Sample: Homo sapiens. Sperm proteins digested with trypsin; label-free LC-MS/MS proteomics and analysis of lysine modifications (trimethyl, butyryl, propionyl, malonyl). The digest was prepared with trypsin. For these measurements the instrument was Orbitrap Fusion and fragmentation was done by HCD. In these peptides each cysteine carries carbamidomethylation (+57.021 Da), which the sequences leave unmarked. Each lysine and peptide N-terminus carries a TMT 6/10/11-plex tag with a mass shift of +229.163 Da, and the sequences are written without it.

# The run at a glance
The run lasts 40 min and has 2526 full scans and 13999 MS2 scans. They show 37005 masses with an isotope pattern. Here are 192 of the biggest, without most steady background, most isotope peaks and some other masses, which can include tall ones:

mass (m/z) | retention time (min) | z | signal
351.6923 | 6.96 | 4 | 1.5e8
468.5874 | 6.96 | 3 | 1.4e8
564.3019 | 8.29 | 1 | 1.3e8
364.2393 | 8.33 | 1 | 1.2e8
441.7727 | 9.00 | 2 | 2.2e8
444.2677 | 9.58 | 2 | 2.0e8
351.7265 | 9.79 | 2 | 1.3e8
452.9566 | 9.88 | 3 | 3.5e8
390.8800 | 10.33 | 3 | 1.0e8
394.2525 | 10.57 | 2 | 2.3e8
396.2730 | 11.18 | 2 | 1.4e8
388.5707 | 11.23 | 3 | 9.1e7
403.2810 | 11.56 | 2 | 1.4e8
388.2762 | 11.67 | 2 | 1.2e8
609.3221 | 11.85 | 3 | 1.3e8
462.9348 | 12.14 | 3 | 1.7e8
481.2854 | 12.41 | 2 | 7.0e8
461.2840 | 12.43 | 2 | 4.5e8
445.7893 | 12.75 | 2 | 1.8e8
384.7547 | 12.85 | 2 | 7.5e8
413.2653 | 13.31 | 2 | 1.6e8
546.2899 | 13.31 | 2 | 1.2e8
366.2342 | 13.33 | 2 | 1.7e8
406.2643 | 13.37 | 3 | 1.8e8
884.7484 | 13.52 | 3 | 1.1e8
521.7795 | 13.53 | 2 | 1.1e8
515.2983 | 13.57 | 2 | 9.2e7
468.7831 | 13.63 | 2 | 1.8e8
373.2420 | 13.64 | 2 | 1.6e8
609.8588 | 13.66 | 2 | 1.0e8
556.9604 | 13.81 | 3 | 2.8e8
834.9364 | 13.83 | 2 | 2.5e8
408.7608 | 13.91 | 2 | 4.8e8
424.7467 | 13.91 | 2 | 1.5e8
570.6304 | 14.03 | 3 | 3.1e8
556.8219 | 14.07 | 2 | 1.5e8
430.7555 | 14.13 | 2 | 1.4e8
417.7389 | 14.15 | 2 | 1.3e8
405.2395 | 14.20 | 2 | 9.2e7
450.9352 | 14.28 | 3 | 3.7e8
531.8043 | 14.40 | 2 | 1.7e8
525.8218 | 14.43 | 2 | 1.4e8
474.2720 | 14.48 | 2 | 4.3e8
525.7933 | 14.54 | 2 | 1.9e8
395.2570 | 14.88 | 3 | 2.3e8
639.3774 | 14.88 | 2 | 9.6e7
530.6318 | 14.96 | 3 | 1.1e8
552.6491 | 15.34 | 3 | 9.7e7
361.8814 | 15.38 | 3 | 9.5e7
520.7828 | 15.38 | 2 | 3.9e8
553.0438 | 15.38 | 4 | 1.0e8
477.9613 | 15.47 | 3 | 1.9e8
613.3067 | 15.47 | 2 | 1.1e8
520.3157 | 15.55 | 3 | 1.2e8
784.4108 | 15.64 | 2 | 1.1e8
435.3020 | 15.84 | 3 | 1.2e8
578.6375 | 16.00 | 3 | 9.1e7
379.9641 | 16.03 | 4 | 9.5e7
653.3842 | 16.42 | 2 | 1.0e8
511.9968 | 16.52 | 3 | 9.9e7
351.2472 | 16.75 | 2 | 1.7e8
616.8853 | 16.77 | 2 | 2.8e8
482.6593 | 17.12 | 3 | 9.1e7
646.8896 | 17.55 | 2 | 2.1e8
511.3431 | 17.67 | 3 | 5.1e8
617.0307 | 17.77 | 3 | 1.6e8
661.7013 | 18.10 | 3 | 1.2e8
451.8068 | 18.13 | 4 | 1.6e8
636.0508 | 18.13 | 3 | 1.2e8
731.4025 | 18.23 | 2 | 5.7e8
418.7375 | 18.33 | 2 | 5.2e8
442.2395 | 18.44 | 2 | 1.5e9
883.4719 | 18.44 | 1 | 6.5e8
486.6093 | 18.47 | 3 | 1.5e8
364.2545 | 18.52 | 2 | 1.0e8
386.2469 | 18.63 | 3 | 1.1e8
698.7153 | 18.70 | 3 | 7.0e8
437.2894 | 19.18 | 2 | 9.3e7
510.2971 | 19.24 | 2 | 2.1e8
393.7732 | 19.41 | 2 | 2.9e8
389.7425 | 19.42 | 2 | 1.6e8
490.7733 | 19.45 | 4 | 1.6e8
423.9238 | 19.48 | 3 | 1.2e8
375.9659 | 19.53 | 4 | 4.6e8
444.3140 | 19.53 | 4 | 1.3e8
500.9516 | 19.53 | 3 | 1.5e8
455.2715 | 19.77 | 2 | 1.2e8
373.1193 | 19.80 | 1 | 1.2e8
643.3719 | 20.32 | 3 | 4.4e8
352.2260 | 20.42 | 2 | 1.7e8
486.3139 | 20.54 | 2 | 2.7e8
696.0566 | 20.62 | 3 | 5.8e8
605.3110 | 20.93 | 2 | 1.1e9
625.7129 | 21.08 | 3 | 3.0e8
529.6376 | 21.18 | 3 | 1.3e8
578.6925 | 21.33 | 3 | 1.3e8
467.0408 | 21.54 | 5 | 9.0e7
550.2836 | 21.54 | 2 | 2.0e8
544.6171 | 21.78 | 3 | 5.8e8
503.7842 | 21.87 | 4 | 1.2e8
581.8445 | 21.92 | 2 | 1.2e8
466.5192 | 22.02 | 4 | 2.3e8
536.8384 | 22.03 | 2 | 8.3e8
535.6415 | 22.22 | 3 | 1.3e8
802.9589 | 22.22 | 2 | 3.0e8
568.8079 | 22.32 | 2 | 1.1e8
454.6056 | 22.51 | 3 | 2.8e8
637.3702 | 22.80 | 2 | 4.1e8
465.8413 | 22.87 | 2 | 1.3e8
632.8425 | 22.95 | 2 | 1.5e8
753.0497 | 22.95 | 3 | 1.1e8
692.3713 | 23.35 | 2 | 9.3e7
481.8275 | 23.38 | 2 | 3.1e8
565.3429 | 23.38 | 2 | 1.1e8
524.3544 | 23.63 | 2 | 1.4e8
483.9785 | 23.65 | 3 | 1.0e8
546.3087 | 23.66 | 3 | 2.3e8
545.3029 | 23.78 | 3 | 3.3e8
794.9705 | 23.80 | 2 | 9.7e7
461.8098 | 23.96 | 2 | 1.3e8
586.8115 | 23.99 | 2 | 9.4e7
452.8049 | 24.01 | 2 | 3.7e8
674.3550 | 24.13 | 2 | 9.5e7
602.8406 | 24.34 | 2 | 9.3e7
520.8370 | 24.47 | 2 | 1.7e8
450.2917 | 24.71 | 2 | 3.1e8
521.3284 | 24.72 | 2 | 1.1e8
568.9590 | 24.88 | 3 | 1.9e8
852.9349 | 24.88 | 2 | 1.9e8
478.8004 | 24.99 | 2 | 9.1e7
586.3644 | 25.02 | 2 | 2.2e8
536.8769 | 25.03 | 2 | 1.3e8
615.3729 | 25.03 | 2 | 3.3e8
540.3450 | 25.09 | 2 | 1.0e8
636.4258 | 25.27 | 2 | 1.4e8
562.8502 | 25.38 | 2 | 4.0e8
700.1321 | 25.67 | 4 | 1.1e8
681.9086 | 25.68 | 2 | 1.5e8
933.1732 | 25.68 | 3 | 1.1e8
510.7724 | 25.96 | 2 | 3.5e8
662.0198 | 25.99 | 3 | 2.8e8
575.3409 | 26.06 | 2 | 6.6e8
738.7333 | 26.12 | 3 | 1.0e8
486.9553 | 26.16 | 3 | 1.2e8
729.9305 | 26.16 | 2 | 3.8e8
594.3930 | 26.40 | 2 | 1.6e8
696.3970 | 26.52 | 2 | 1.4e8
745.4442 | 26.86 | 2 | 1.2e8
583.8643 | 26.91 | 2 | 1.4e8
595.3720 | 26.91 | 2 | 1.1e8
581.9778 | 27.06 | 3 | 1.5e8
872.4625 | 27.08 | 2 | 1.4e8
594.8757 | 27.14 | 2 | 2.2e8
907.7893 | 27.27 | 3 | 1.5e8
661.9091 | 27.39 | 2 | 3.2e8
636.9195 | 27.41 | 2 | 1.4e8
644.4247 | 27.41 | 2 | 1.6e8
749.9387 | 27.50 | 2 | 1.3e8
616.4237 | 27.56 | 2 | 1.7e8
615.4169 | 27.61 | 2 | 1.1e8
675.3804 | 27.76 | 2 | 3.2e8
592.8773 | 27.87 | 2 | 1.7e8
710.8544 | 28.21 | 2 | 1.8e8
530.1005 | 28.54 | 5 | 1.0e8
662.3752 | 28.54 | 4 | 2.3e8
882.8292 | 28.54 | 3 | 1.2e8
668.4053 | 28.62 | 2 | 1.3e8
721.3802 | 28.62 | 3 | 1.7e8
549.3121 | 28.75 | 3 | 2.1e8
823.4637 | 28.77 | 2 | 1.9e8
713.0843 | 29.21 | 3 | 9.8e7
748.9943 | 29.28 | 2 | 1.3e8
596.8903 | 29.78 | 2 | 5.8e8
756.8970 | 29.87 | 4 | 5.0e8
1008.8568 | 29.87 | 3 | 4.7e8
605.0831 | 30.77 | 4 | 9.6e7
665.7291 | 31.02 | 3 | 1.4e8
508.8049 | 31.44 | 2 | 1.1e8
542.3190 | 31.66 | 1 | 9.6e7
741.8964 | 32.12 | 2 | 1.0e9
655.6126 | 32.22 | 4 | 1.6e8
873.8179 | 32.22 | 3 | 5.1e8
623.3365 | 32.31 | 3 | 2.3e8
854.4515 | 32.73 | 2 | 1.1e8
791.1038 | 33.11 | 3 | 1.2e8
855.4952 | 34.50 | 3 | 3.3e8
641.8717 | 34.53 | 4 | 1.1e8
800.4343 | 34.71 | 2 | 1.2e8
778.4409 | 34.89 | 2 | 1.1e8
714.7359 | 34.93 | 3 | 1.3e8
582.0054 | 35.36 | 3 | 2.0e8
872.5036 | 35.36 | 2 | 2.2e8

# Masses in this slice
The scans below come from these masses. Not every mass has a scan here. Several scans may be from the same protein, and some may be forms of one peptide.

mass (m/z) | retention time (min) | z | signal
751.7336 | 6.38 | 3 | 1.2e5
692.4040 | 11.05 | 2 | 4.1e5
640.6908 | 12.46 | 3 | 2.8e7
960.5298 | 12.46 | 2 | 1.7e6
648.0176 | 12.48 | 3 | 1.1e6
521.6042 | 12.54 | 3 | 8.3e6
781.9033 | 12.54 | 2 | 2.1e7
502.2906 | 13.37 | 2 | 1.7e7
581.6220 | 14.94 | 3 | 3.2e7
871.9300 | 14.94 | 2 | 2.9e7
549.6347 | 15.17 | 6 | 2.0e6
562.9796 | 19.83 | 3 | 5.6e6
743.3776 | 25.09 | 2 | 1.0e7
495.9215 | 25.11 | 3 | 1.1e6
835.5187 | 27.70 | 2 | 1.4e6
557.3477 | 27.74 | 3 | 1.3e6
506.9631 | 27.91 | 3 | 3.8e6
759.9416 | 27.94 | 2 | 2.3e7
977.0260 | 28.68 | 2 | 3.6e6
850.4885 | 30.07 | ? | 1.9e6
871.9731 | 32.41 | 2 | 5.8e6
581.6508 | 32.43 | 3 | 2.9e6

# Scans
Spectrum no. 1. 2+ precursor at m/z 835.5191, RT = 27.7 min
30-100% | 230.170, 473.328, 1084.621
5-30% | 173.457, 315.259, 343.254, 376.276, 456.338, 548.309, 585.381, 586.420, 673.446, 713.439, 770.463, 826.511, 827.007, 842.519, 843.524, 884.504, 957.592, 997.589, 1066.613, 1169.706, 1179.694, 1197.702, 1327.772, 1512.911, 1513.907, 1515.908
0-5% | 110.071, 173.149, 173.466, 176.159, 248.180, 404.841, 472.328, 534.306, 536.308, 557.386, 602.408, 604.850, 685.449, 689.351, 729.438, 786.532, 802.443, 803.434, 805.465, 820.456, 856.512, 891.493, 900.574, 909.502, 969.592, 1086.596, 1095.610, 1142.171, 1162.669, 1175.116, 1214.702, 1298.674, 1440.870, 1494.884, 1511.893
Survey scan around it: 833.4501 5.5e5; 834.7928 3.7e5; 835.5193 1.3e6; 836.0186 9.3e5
Peptide: LLEQGNISIPK - 99%
Protein: Enolase 4 (ENO4, A6NNW6)
Explained peaks:
376.276  y1
473.328  y2
673.446  y4
786.532  y5
900.574  y6
957.592  y7
1214.702  y9
1327.772  y10
343.254  b1
456.338  b2
585.381  b3
713.439  b4
770.463  b5
884.504  b6
997.589  b7
1084.621  b8
1197.702  b9
1066.613  b8-H2O
1179.694  b9-H2O
315.259  a1
557.386  a3
685.449  a4
856.512  a6
969.592  a7
1169.706  a9
826.511  precursor-H2O^2+
827.007  precursor-NH3^2+
230.170  intact tag

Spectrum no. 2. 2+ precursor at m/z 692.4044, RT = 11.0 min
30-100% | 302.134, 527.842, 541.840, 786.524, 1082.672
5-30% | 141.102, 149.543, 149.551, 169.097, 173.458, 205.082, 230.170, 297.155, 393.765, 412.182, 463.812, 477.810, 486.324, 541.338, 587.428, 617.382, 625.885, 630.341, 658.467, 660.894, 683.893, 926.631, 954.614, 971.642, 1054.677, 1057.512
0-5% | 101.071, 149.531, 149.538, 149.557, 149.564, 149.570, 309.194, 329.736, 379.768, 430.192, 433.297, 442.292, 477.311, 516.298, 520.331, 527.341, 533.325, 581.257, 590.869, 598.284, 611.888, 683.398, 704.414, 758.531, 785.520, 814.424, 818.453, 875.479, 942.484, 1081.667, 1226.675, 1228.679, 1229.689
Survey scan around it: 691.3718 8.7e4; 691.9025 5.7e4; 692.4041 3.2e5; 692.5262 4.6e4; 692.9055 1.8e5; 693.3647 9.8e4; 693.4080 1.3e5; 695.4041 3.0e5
Peptide: KAQPAQPAD - 99%
Protein: Proteasome subunit alpha type-1 (PSMA1, P25786)
Explained peaks:
205.082  y2
302.134  y3
430.192  y4
598.284  y6
587.428  b1
658.467  b2
786.524  b3
442.292  b4^2+
954.614  b5
477.810  b5^2+
1082.672  b6
541.840  b6^2+
625.885  b8^2+
412.182  y4-H2O
581.257  y6-NH3
533.325  b6-NH3^2+
758.531  a3
1054.677  a6
683.398  precursor-H2O^2+
683.893  precursor-NH3^2+
141.102  internal-PA-CO
169.097  internal-PA
297.155  internal-AQP
101.071  Imm-Q
230.170  intact tag

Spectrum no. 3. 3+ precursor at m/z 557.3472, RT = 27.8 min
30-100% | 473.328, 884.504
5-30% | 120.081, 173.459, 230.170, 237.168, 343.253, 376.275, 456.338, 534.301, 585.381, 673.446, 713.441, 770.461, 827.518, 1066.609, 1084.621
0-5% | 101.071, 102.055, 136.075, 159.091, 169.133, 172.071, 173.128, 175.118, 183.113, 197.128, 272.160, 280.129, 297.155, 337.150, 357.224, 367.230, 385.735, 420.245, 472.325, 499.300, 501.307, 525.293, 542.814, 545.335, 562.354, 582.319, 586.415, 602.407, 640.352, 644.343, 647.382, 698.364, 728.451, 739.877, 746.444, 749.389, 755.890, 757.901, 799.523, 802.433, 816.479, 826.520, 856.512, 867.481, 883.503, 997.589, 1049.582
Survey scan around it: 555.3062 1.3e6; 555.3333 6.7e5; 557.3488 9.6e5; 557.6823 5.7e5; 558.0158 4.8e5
The same neutral mass as scan 1, in a different charge state and at about the same time. Recurring here: that scan's b4, b5, b6, b7, b8, y1, y2 and y4.
Peptide: LLEQGNISIPK - 99%
Protein: Enolase 4 (ENO4, A6NNW6)
Explained peaks:
376.275  y1
473.328  y2
237.168  y2^2+
586.415  y3
673.446  y4
343.253  b1
456.338  b2
585.381  b3
713.441  b4
770.461  b5
884.504  b6
997.589  b7
1084.621  b8
867.481  b6-NH3
1066.609  b8-H2O
856.512  a6
172.071  internal-GN
101.071  Imm-Q
102.055  Imm-E
230.170  intact tag

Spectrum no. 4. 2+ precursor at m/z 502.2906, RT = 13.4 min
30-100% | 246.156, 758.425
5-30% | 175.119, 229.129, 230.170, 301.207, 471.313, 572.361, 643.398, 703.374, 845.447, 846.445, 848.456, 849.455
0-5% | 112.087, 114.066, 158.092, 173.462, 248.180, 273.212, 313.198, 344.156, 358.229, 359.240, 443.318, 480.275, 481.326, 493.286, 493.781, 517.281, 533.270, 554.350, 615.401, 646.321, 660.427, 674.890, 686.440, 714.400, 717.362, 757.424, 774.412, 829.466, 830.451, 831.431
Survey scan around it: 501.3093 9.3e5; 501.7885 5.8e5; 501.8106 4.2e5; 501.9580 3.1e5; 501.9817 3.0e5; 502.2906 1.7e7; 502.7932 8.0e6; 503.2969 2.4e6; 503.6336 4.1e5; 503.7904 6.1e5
Peptide: AGLTADAR - 99%
Protein: Proteasome subunit alpha type-1 (PSMA1, P25786) (or a close relative)
Explained peaks:
175.119  y1
246.156  y2
533.270  y5
703.374  y7
301.207  b1
358.229  b2
471.313  b3
572.361  b4
643.398  b5
758.425  b6
829.466  b7
158.092  y1-NH3
229.129  y2-NH3
344.156  y3-NH3
554.350  b4-H2O
273.212  a1
443.318  a3
615.401  a5
493.286  precursor-H2O^2+
493.781  precursor-NH3^2+
112.087  Imm-R-NH3
230.170  intact tag

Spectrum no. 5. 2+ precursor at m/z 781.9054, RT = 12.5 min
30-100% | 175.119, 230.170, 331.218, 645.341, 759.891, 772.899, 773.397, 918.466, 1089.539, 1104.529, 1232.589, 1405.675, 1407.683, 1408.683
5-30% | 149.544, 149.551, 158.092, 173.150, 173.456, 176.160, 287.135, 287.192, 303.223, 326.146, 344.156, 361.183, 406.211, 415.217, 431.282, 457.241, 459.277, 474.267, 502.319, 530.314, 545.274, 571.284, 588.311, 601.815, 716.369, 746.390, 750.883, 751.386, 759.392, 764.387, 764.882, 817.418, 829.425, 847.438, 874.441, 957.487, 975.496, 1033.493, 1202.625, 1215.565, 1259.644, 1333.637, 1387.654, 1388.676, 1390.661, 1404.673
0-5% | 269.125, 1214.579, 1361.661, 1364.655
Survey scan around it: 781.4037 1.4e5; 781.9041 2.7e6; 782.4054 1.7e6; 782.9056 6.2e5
Peptide: TQADTTQNLGER - 99%
Protein: Tektin-3 (TEKT3, Q9BXF9)
Explained peaks:
175.119  y1
361.183  y3
474.267  y4
588.311  y5
716.369  y6
817.418  y7
918.466  y8
1033.493  y9
1104.529  y10
1232.589  y11
331.218  b1
459.277  b2
530.314  b3
645.341  b4
746.390  b5
847.438  b6
975.496  b7
1089.539  b8
1202.625  b9
1259.644  b10
1388.676  b11
158.092  y1-NH3
287.135  y2-NH3
344.156  y3-NH3
457.241  y4-NH3
571.284  y5-NH3
1214.579  y11-H2O
1215.565  y11-NH3
829.425  b6-H2O
957.487  b7-H2O
303.223  a1
431.282  a2
502.319  a3
772.899  precursor-H2O^2+
773.397  precursor-NH3^2+
230.170  intact tag

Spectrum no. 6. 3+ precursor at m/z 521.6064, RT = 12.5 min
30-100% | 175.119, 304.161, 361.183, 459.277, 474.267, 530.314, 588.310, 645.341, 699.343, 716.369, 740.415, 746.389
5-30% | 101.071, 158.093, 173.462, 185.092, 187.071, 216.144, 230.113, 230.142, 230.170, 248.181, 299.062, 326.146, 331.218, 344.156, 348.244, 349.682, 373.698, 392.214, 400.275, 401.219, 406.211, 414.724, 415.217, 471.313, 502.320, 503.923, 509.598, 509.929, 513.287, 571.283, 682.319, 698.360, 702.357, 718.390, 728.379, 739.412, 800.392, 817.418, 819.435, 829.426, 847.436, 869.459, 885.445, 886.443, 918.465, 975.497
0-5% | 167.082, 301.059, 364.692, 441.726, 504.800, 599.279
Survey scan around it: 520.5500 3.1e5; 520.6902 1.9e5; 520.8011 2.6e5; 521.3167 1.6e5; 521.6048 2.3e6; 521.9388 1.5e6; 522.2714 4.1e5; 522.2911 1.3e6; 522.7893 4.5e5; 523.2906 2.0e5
The same neutral mass as scan 5, at another charge and at about the same time. Shared peaks include that scan's b7, y1, y3, y4, y5, y6, y7 and y8.
Peptide: TQADTTQNLGER - 99%
Protein: Tektin-3 (TEKT3, Q9BXF9)
Explained peaks:
175.119  y1
304.161  y2
361.183  y3
474.267  y4
588.310  y5
716.369  y6
817.418  y7
918.465  y8
331.218  b1
459.277  b2
530.314  b3
645.341  b4
746.389  b5
847.436  b6
975.497  b7
158.093  y1-NH3
344.156  y3-NH3
571.283  y5-NH3
698.360  y6-H2O
699.343  y6-NH3
349.682  y6-H2O^2+
800.392  y7-NH3
513.287  b3-NH3
728.379  b5-H2O
829.426  b6-H2O
502.320  a3
718.390  a5
819.435  a6
187.071  internal-AD
230.113  internal-TQ
101.071  Imm-Q
230.170  intact tag

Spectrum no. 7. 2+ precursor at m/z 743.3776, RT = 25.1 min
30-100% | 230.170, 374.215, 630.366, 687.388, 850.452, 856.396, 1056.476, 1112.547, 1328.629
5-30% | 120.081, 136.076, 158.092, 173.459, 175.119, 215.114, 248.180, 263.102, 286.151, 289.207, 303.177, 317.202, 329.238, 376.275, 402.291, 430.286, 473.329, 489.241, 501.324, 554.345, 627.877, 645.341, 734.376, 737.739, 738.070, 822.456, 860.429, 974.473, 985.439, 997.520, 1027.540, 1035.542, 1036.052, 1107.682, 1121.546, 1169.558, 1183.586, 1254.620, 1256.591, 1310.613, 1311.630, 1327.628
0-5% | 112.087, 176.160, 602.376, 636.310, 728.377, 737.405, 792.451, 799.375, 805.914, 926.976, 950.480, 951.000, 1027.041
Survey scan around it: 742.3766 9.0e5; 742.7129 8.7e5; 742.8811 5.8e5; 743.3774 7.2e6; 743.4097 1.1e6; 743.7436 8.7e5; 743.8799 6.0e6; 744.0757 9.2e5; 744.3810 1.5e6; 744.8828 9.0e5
Peptide: SLAEGYFDAAGR - 99%
Protein: Glutathione S-transferase LANCL1 (LANCL1, O43813)
Explained peaks:
175.119  y1
303.177  y3
374.215  y4
489.241  y5
636.310  y6
799.375  y7
856.396  y8
985.439  y9
1056.476  y10
1169.558  y11
317.202  b1
430.286  b2
501.324  b3
630.366  b4
687.388  b5
850.452  b6
997.520  b7
1112.547  b8
1183.586  b9
1254.620  b10
158.092  y1-NH3
215.114  y2-NH3
286.151  y3-NH3
289.207  a1
402.291  a2
473.329  a3
602.376  a4
822.456  a6
734.376  precursor-H2O^2+
263.102  internal-FD
112.087  Imm-R-NH3
120.081  Imm-F
136.076  Imm-Y
230.170  intact tag

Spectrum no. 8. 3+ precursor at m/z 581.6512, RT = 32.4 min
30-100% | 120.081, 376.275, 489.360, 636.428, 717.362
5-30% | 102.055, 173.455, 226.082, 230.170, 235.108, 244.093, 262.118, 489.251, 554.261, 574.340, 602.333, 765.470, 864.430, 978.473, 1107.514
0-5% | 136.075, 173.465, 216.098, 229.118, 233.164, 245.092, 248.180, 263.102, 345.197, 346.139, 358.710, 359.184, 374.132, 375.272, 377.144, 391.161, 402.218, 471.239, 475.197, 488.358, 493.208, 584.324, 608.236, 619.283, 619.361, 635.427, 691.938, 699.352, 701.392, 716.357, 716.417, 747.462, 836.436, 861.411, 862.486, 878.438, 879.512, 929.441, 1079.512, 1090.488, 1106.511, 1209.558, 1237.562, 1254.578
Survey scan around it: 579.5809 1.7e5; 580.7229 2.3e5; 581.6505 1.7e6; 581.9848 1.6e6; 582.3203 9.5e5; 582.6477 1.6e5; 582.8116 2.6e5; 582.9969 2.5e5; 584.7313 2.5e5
Peptide: DGSIDFNEFLK - 99%
Protein: Serine/threonine-protein phosphatase with EF-hands 1 (PPEF1, O14829)
Explained peaks:
376.275  y1
489.360  y2
636.428  y3
765.470  y4
879.512  y5
345.197  b1
402.218  b2
489.251  b3
602.333  b4
717.362  b5
864.430  b6
978.473  b7
1107.514  b8
1254.578  b9
747.462  y4-H2O
862.486  y5-NH3
471.239  b3-H2O
584.324  b4-H2O
699.352  b5-H2O
1090.488  b8-NH3
1237.562  b9-NH3
574.340  a4
836.436  a6
1079.512  a8
216.098  internal-NE-CO
226.082  internal-NE-H2O
229.118  internal-ID
235.108  internal-DF-CO
244.093  internal-NE
262.118  internal-FN
263.102  internal-DF
377.144  internal-DFN
391.161  internal-FNE
102.055  Imm-E
120.081  Imm-F
230.170  intact tag

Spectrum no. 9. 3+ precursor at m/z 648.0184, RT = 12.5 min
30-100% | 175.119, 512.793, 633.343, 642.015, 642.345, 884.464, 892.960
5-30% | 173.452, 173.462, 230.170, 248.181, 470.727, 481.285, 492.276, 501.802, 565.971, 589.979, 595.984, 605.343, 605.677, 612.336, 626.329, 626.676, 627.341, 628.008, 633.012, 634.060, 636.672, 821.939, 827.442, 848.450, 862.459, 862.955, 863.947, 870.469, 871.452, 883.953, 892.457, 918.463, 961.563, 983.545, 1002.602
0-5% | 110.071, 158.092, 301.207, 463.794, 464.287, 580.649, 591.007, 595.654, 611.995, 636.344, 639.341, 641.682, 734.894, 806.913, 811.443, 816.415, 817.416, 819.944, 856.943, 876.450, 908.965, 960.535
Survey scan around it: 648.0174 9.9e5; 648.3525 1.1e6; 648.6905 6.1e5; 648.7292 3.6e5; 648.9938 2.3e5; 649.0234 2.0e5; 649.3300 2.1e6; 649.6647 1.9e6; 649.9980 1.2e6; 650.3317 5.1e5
Peptide: KTQADTTQNLGER + a sodium ion in place of a proton (+21.982 Da) (site open) - 35%
Protein: Tektin-3 (TEKT3, Q9BXF9), if the peptide is right
Explained peaks:
175.119  y1
817.416  y7
918.463  y8
512.793  b5^2+
734.894  b9^2+
819.944  b11^2+
884.464  b12^2+
158.092  y1-NH3
642.015  precursor-H2O^3+
642.345  precursor-NH3^3+
230.170  intact tag

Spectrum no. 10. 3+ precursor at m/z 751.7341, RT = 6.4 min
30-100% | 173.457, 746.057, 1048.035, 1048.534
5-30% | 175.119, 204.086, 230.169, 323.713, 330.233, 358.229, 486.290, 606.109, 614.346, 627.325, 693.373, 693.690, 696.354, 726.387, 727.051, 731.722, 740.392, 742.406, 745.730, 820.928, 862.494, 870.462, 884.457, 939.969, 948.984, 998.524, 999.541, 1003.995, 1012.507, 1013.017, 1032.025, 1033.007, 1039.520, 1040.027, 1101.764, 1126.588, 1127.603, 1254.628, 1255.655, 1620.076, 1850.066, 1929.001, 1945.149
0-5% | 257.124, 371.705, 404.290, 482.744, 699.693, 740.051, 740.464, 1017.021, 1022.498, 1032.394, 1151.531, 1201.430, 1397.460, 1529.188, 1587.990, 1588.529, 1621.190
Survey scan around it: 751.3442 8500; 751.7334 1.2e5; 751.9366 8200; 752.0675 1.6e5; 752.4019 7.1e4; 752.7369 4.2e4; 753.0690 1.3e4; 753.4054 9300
Peptide: QQQQQQQQHSENKR - 99%
Protein: ATP-dependent RNA helicase DHX29 (DHX29, Q7Z478)
Explained peaks:
175.119  y1
323.713  y3^2+
862.494  y5
999.541  y6
1127.603  y7
1255.655  y8
884.457  y12^2+
358.229  b1
486.290  b2
614.346  b3
742.406  b4
870.462  b5
998.524  b6
1126.588  b7
1254.628  b8
696.354  b9^2+
1040.027  b13^2+
939.969  y13-NH3^2+
330.233  a1
745.730  precursor-H2O^3+
746.057  precursor-NH3^3+
230.169  intact tag

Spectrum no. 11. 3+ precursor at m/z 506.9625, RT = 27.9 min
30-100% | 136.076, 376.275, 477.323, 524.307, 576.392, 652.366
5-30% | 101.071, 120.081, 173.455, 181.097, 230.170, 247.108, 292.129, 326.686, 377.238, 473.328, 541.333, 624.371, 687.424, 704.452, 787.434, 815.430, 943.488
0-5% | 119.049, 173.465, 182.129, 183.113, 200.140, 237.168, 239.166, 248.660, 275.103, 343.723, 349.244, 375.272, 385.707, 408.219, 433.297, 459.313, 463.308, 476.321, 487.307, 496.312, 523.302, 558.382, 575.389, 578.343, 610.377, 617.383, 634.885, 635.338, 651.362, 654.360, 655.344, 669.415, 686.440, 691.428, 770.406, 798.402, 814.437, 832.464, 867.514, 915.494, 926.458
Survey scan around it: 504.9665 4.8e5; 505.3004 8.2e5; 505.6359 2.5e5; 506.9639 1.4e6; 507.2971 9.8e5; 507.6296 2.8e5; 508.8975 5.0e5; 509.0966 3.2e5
Peptide: FFQYQVTK - 99%
Protein: Serine/threonine-protein phosphatase with EF-hands 1 (PPEF1, O14829)
Explained peaks:
376.275  y1
477.323  y2
239.166  y2^2+
576.392  y3
704.452  y4
867.514  y5
377.238  b1
524.307  b2
652.366  b3
815.430  b4
943.488  b5
459.313  y2-H2O
558.382  y3-H2O
686.440  y4-H2O
687.424  y4-NH3
343.723  y4-H2O^2+
635.338  b3-NH3
798.402  b4-NH3
926.458  b5-NH3
349.244  a1
496.312  a2
624.371  a3
787.434  a4
915.494  a5
292.129  internal-QY
101.071  Imm-Q
120.081  Imm-F
136.076  Imm-Y
230.170  intact tag

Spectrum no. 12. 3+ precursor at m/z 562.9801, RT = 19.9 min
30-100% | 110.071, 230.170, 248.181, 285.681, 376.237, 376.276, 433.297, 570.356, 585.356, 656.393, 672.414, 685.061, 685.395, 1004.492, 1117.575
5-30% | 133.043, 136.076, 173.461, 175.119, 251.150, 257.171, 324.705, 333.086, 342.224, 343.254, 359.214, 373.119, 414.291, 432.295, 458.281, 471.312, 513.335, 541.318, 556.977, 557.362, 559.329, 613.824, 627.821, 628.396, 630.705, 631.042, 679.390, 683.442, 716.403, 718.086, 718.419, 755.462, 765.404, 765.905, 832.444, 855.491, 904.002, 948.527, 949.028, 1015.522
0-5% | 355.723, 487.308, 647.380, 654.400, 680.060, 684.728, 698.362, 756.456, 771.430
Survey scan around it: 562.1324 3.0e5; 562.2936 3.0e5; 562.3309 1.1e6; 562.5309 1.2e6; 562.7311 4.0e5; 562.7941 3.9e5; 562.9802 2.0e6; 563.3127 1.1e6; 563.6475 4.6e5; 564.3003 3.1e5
Peptide: EVTICGDLHGK - 99%
Protein: Serine/threonine-protein phosphatase with EF-hands 1 (PPEF1, O14829)
Explained peaks:
376.276  y1
433.297  y2
570.356  y3
285.681  y3^2+
683.442  y4
342.224  y4^2+
855.491  y6
1015.522  y7
359.214  b1
458.281  b2
559.329  b3
672.414  b4
832.444  b5
1004.492  b7
1117.575  b8
627.821  b9^2+
541.318  b3-H2O
654.400  b4-H2O
556.977  precursor-H2O^3+
251.150  internal-LH
333.086  internal-CGD
110.071  Imm-H
133.043  Imm-C(cam)
230.170  intact tag

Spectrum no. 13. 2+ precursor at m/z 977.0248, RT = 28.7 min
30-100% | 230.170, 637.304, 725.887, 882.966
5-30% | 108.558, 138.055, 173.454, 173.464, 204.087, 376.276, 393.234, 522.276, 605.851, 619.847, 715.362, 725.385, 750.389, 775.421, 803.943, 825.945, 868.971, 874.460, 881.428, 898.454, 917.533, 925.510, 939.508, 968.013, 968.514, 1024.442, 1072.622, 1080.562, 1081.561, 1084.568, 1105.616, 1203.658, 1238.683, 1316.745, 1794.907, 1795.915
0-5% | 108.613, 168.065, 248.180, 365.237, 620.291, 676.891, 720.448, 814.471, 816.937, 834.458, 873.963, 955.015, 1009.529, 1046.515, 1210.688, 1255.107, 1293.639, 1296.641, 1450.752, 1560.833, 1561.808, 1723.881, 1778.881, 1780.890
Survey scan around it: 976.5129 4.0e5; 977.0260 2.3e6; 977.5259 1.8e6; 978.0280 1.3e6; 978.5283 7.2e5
Peptide: YEDLMKPDVTNLG - 99%
Protein: Serine/threonine-protein phosphatase with EF-hands 1 (PPEF1, O14829)
Explained peaks:
715.362  y7
1072.622  y8
1203.658  y9
1316.745  y10
393.234  b1
522.276  b2
637.304  b3
750.389  b4
881.428  b5
1238.683  b6
619.847  b6^2+
725.887  b8^2+
775.421  b9^2+
825.945  b10^2+
882.966  b11^2+
939.508  b12^2+
816.937  b10-H2O^2+
873.963  b11-H2O^2+
874.460  b11-NH3^2+
365.237  a1
1210.688  a6
968.013  precursor-H2O^2+
968.514  precursor-NH3^2+
230.170  intact tag

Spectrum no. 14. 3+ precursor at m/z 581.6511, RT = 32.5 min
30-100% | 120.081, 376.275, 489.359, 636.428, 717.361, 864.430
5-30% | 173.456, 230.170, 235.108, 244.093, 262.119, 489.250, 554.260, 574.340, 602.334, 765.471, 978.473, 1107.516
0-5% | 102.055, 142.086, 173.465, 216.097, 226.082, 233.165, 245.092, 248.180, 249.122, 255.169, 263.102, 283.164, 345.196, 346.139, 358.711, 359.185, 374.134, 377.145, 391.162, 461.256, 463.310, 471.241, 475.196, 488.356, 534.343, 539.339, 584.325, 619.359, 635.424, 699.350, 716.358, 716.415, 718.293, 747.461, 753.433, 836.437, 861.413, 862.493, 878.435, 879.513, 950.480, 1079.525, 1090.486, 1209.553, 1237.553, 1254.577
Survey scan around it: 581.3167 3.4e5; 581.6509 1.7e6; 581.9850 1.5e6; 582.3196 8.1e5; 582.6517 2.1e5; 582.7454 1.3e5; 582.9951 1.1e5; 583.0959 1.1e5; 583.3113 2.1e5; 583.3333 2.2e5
The same precursor as scan 8 and at about the same time. Recurring here: that scan's b7, b8, b9, y1, y2, y3, y4 and y5.
Peptide: DGSIDFNEFLK - 99%
Protein: Serine/threonine-protein phosphatase with EF-hands 1 (PPEF1, O14829)
Explained peaks:
376.275  y1
489.359  y2
636.428  y3
765.471  y4
879.513  y5
345.196  b1
489.250  b3
602.334  b4
717.361  b5
864.430  b6
978.473  b7
1107.516  b8
1254.577  b9
747.461  y4-H2O
862.493  y5-NH3
471.241  b3-H2O
584.325  b4-H2O
699.350  b5-H2O
1090.486  b8-NH3
1237.553  b9-NH3
461.256  a3
574.340  a4
836.437  a6
950.480  a7
1079.525  a8
216.097  internal-NE-CO
226.082  internal-NE-H2O
235.108  internal-DF-CO
244.093  internal-NE
262.119  internal-FN
263.102  internal-DF
377.145  internal-DFN
391.162  internal-FNE
102.055  Imm-E
120.081  Imm-F
230.170  intact tag

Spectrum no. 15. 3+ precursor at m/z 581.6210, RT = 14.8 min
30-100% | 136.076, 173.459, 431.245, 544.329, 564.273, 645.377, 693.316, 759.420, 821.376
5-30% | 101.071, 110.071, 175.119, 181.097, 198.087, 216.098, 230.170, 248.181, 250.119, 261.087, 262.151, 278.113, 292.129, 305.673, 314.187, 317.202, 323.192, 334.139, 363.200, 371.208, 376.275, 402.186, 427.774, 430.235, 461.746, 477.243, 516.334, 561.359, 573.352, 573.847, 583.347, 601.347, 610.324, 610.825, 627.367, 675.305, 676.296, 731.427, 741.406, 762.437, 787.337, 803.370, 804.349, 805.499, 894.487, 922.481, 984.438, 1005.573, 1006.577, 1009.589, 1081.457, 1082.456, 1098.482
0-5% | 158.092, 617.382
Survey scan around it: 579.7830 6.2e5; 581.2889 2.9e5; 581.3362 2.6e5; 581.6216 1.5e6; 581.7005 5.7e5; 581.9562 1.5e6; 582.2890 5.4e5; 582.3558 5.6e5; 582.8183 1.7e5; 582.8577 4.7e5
Peptide: SNLTNYQESNTSR - 99%
Protein: Tektin-3 (TEKT3, Q9BXF9)
Explained peaks:
175.119  y1
262.151  y2
363.200  y3
477.243  y4
564.273  y5
693.316  y6
821.376  y7
984.438  y8
1098.482  y9
317.202  b1
431.245  b2
544.329  b3
645.377  b4
759.420  b5
922.481  b6
158.092  y1-NH3
675.305  y6-H2O
676.296  y6-NH3
803.370  y7-H2O
804.349  y7-NH3
402.186  y7-H2O^2+
1081.457  y9-NH3
627.367  b4-H2O
741.406  b5-H2O
516.334  a3
617.382  a4
731.427  a5
894.487  a6
198.087  internal-TN-H2O
216.098  internal-TN
250.119  internal-NY-CO
278.113  internal-NY
292.129  internal-YQ
101.071  Imm-Q
136.076  Imm-Y
230.170  intact tag
1082.456  y9-NH3 13C

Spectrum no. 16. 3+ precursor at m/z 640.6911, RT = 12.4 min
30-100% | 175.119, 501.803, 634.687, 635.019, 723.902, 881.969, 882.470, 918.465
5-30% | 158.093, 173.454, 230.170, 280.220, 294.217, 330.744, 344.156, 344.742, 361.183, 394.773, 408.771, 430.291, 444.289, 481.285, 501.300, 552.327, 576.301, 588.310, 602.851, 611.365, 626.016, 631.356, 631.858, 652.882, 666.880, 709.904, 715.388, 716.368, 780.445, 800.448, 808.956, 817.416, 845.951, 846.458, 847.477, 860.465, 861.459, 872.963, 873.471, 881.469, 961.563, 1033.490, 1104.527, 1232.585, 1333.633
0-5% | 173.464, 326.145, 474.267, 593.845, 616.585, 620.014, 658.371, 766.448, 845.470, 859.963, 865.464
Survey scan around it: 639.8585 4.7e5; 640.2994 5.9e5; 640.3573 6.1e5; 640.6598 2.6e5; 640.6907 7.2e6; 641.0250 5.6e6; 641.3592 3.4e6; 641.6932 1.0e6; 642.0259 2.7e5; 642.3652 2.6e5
Against scan 6, the neutral mass is about 357.25 Da heavier. Recurring here: scan 6's y1, y3, y4, y5, y6, y7 and y8.
Peptide: KTQADTTQNLGER - 99%
Protein: Tektin-3 (TEKT3, Q9BXF9)
Explained peaks:
175.119  y1
361.183  y3
474.267  y4
588.310  y5
716.368  y6
817.416  y7
918.465  y8
1033.490  y9
1104.527  y10
1232.585  y11
1333.633  y12
294.217  b1^2+
344.742  b2^2+
408.771  b3^2+
444.289  b4^2+
501.803  b5^2+
552.327  b6^2+
602.851  b7^2+
666.880  b8^2+
723.902  b9^2+
780.445  b10^2+
808.956  b11^2+
873.471  b12^2+
158.093  y1-NH3
344.156  y3-NH3
593.845  b7-H2O^2+
658.371  b8-NH3^2+
715.388  b9-NH3^2+
800.448  b11-NH3^2+
634.687  precursor-H2O^3+
635.019  precursor-NH3^3+
230.170  intact tag

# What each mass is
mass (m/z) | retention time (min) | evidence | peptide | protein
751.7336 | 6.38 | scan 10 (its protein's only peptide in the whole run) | QQQQQQQQHSENKR | DHX29 (rests on one peptide)
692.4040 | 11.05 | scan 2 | KAQPAQPAD | PSMA1
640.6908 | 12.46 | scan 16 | KTQADTTQNLGER | TEKT3
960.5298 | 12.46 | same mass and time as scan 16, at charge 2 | KTQADTTQNLGER | TEKT3
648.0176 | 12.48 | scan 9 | KTQADTTQNLGER, carrying a sodium ion in place of a proton (+21.982 Da) at an undetermined site (only a guess) | TEKT3, if the peptide is right
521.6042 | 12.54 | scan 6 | TQADTTQNLGER | TEKT3
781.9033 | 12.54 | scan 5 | TQADTTQNLGER | TEKT3
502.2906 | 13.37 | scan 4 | AGLTADAR | PSMA1 (or a close relative)
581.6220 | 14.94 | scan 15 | SNLTNYQESNTSR | TEKT3
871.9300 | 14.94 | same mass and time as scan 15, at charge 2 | SNLTNYQESNTSR | TEKT3
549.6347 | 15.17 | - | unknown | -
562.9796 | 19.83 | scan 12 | EVTICGDLHGK | PPEF1
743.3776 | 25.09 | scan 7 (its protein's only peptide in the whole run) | SLAEGYFDAAGR | LANCL1 (rests on one peptide)
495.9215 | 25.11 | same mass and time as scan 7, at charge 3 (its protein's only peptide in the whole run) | SLAEGYFDAAGR | LANCL1 (rests on one peptide)
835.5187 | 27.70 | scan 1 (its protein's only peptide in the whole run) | LLEQGNISIPK | ENO4 (rests on one peptide)
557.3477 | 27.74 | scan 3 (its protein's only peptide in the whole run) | LLEQGNISIPK | ENO4 (rests on one peptide)
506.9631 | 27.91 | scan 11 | FFQYQVTK | PPEF1
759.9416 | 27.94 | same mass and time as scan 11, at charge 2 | FFQYQVTK | PPEF1
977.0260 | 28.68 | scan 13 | YEDLMKPDVTNLG | PPEF1
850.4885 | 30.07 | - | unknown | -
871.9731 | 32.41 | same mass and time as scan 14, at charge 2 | DGSIDFNEFLK | PPEF1
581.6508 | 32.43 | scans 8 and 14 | DGSIDFNEFLK | PPEF1

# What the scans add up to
- Scans 2 and 4: 2 peptides of Proteasome subunit alpha type-1 (PSMA1, P25786). These scans cover residues 75-82 and 243-251 of its 263 residues. 1 of the peptides could also come from a close relative.
- Scans 5, 6, 15 and 16: 3 peptides of Tektin-3 (TEKT3, Q9BXF9). These scans cover residues 102-114 and 137-149 of its 490 residues. Scan 9 may belong here too.
- Scans 8, 11, 12, 13 and 14: 4 peptides of Serine/threonine-protein phosphatase with EF-hands 1 (PPEF1, O14829). These scans cover residues 166-176, 448-455, 623-633 and 641-653 of its 653 residues.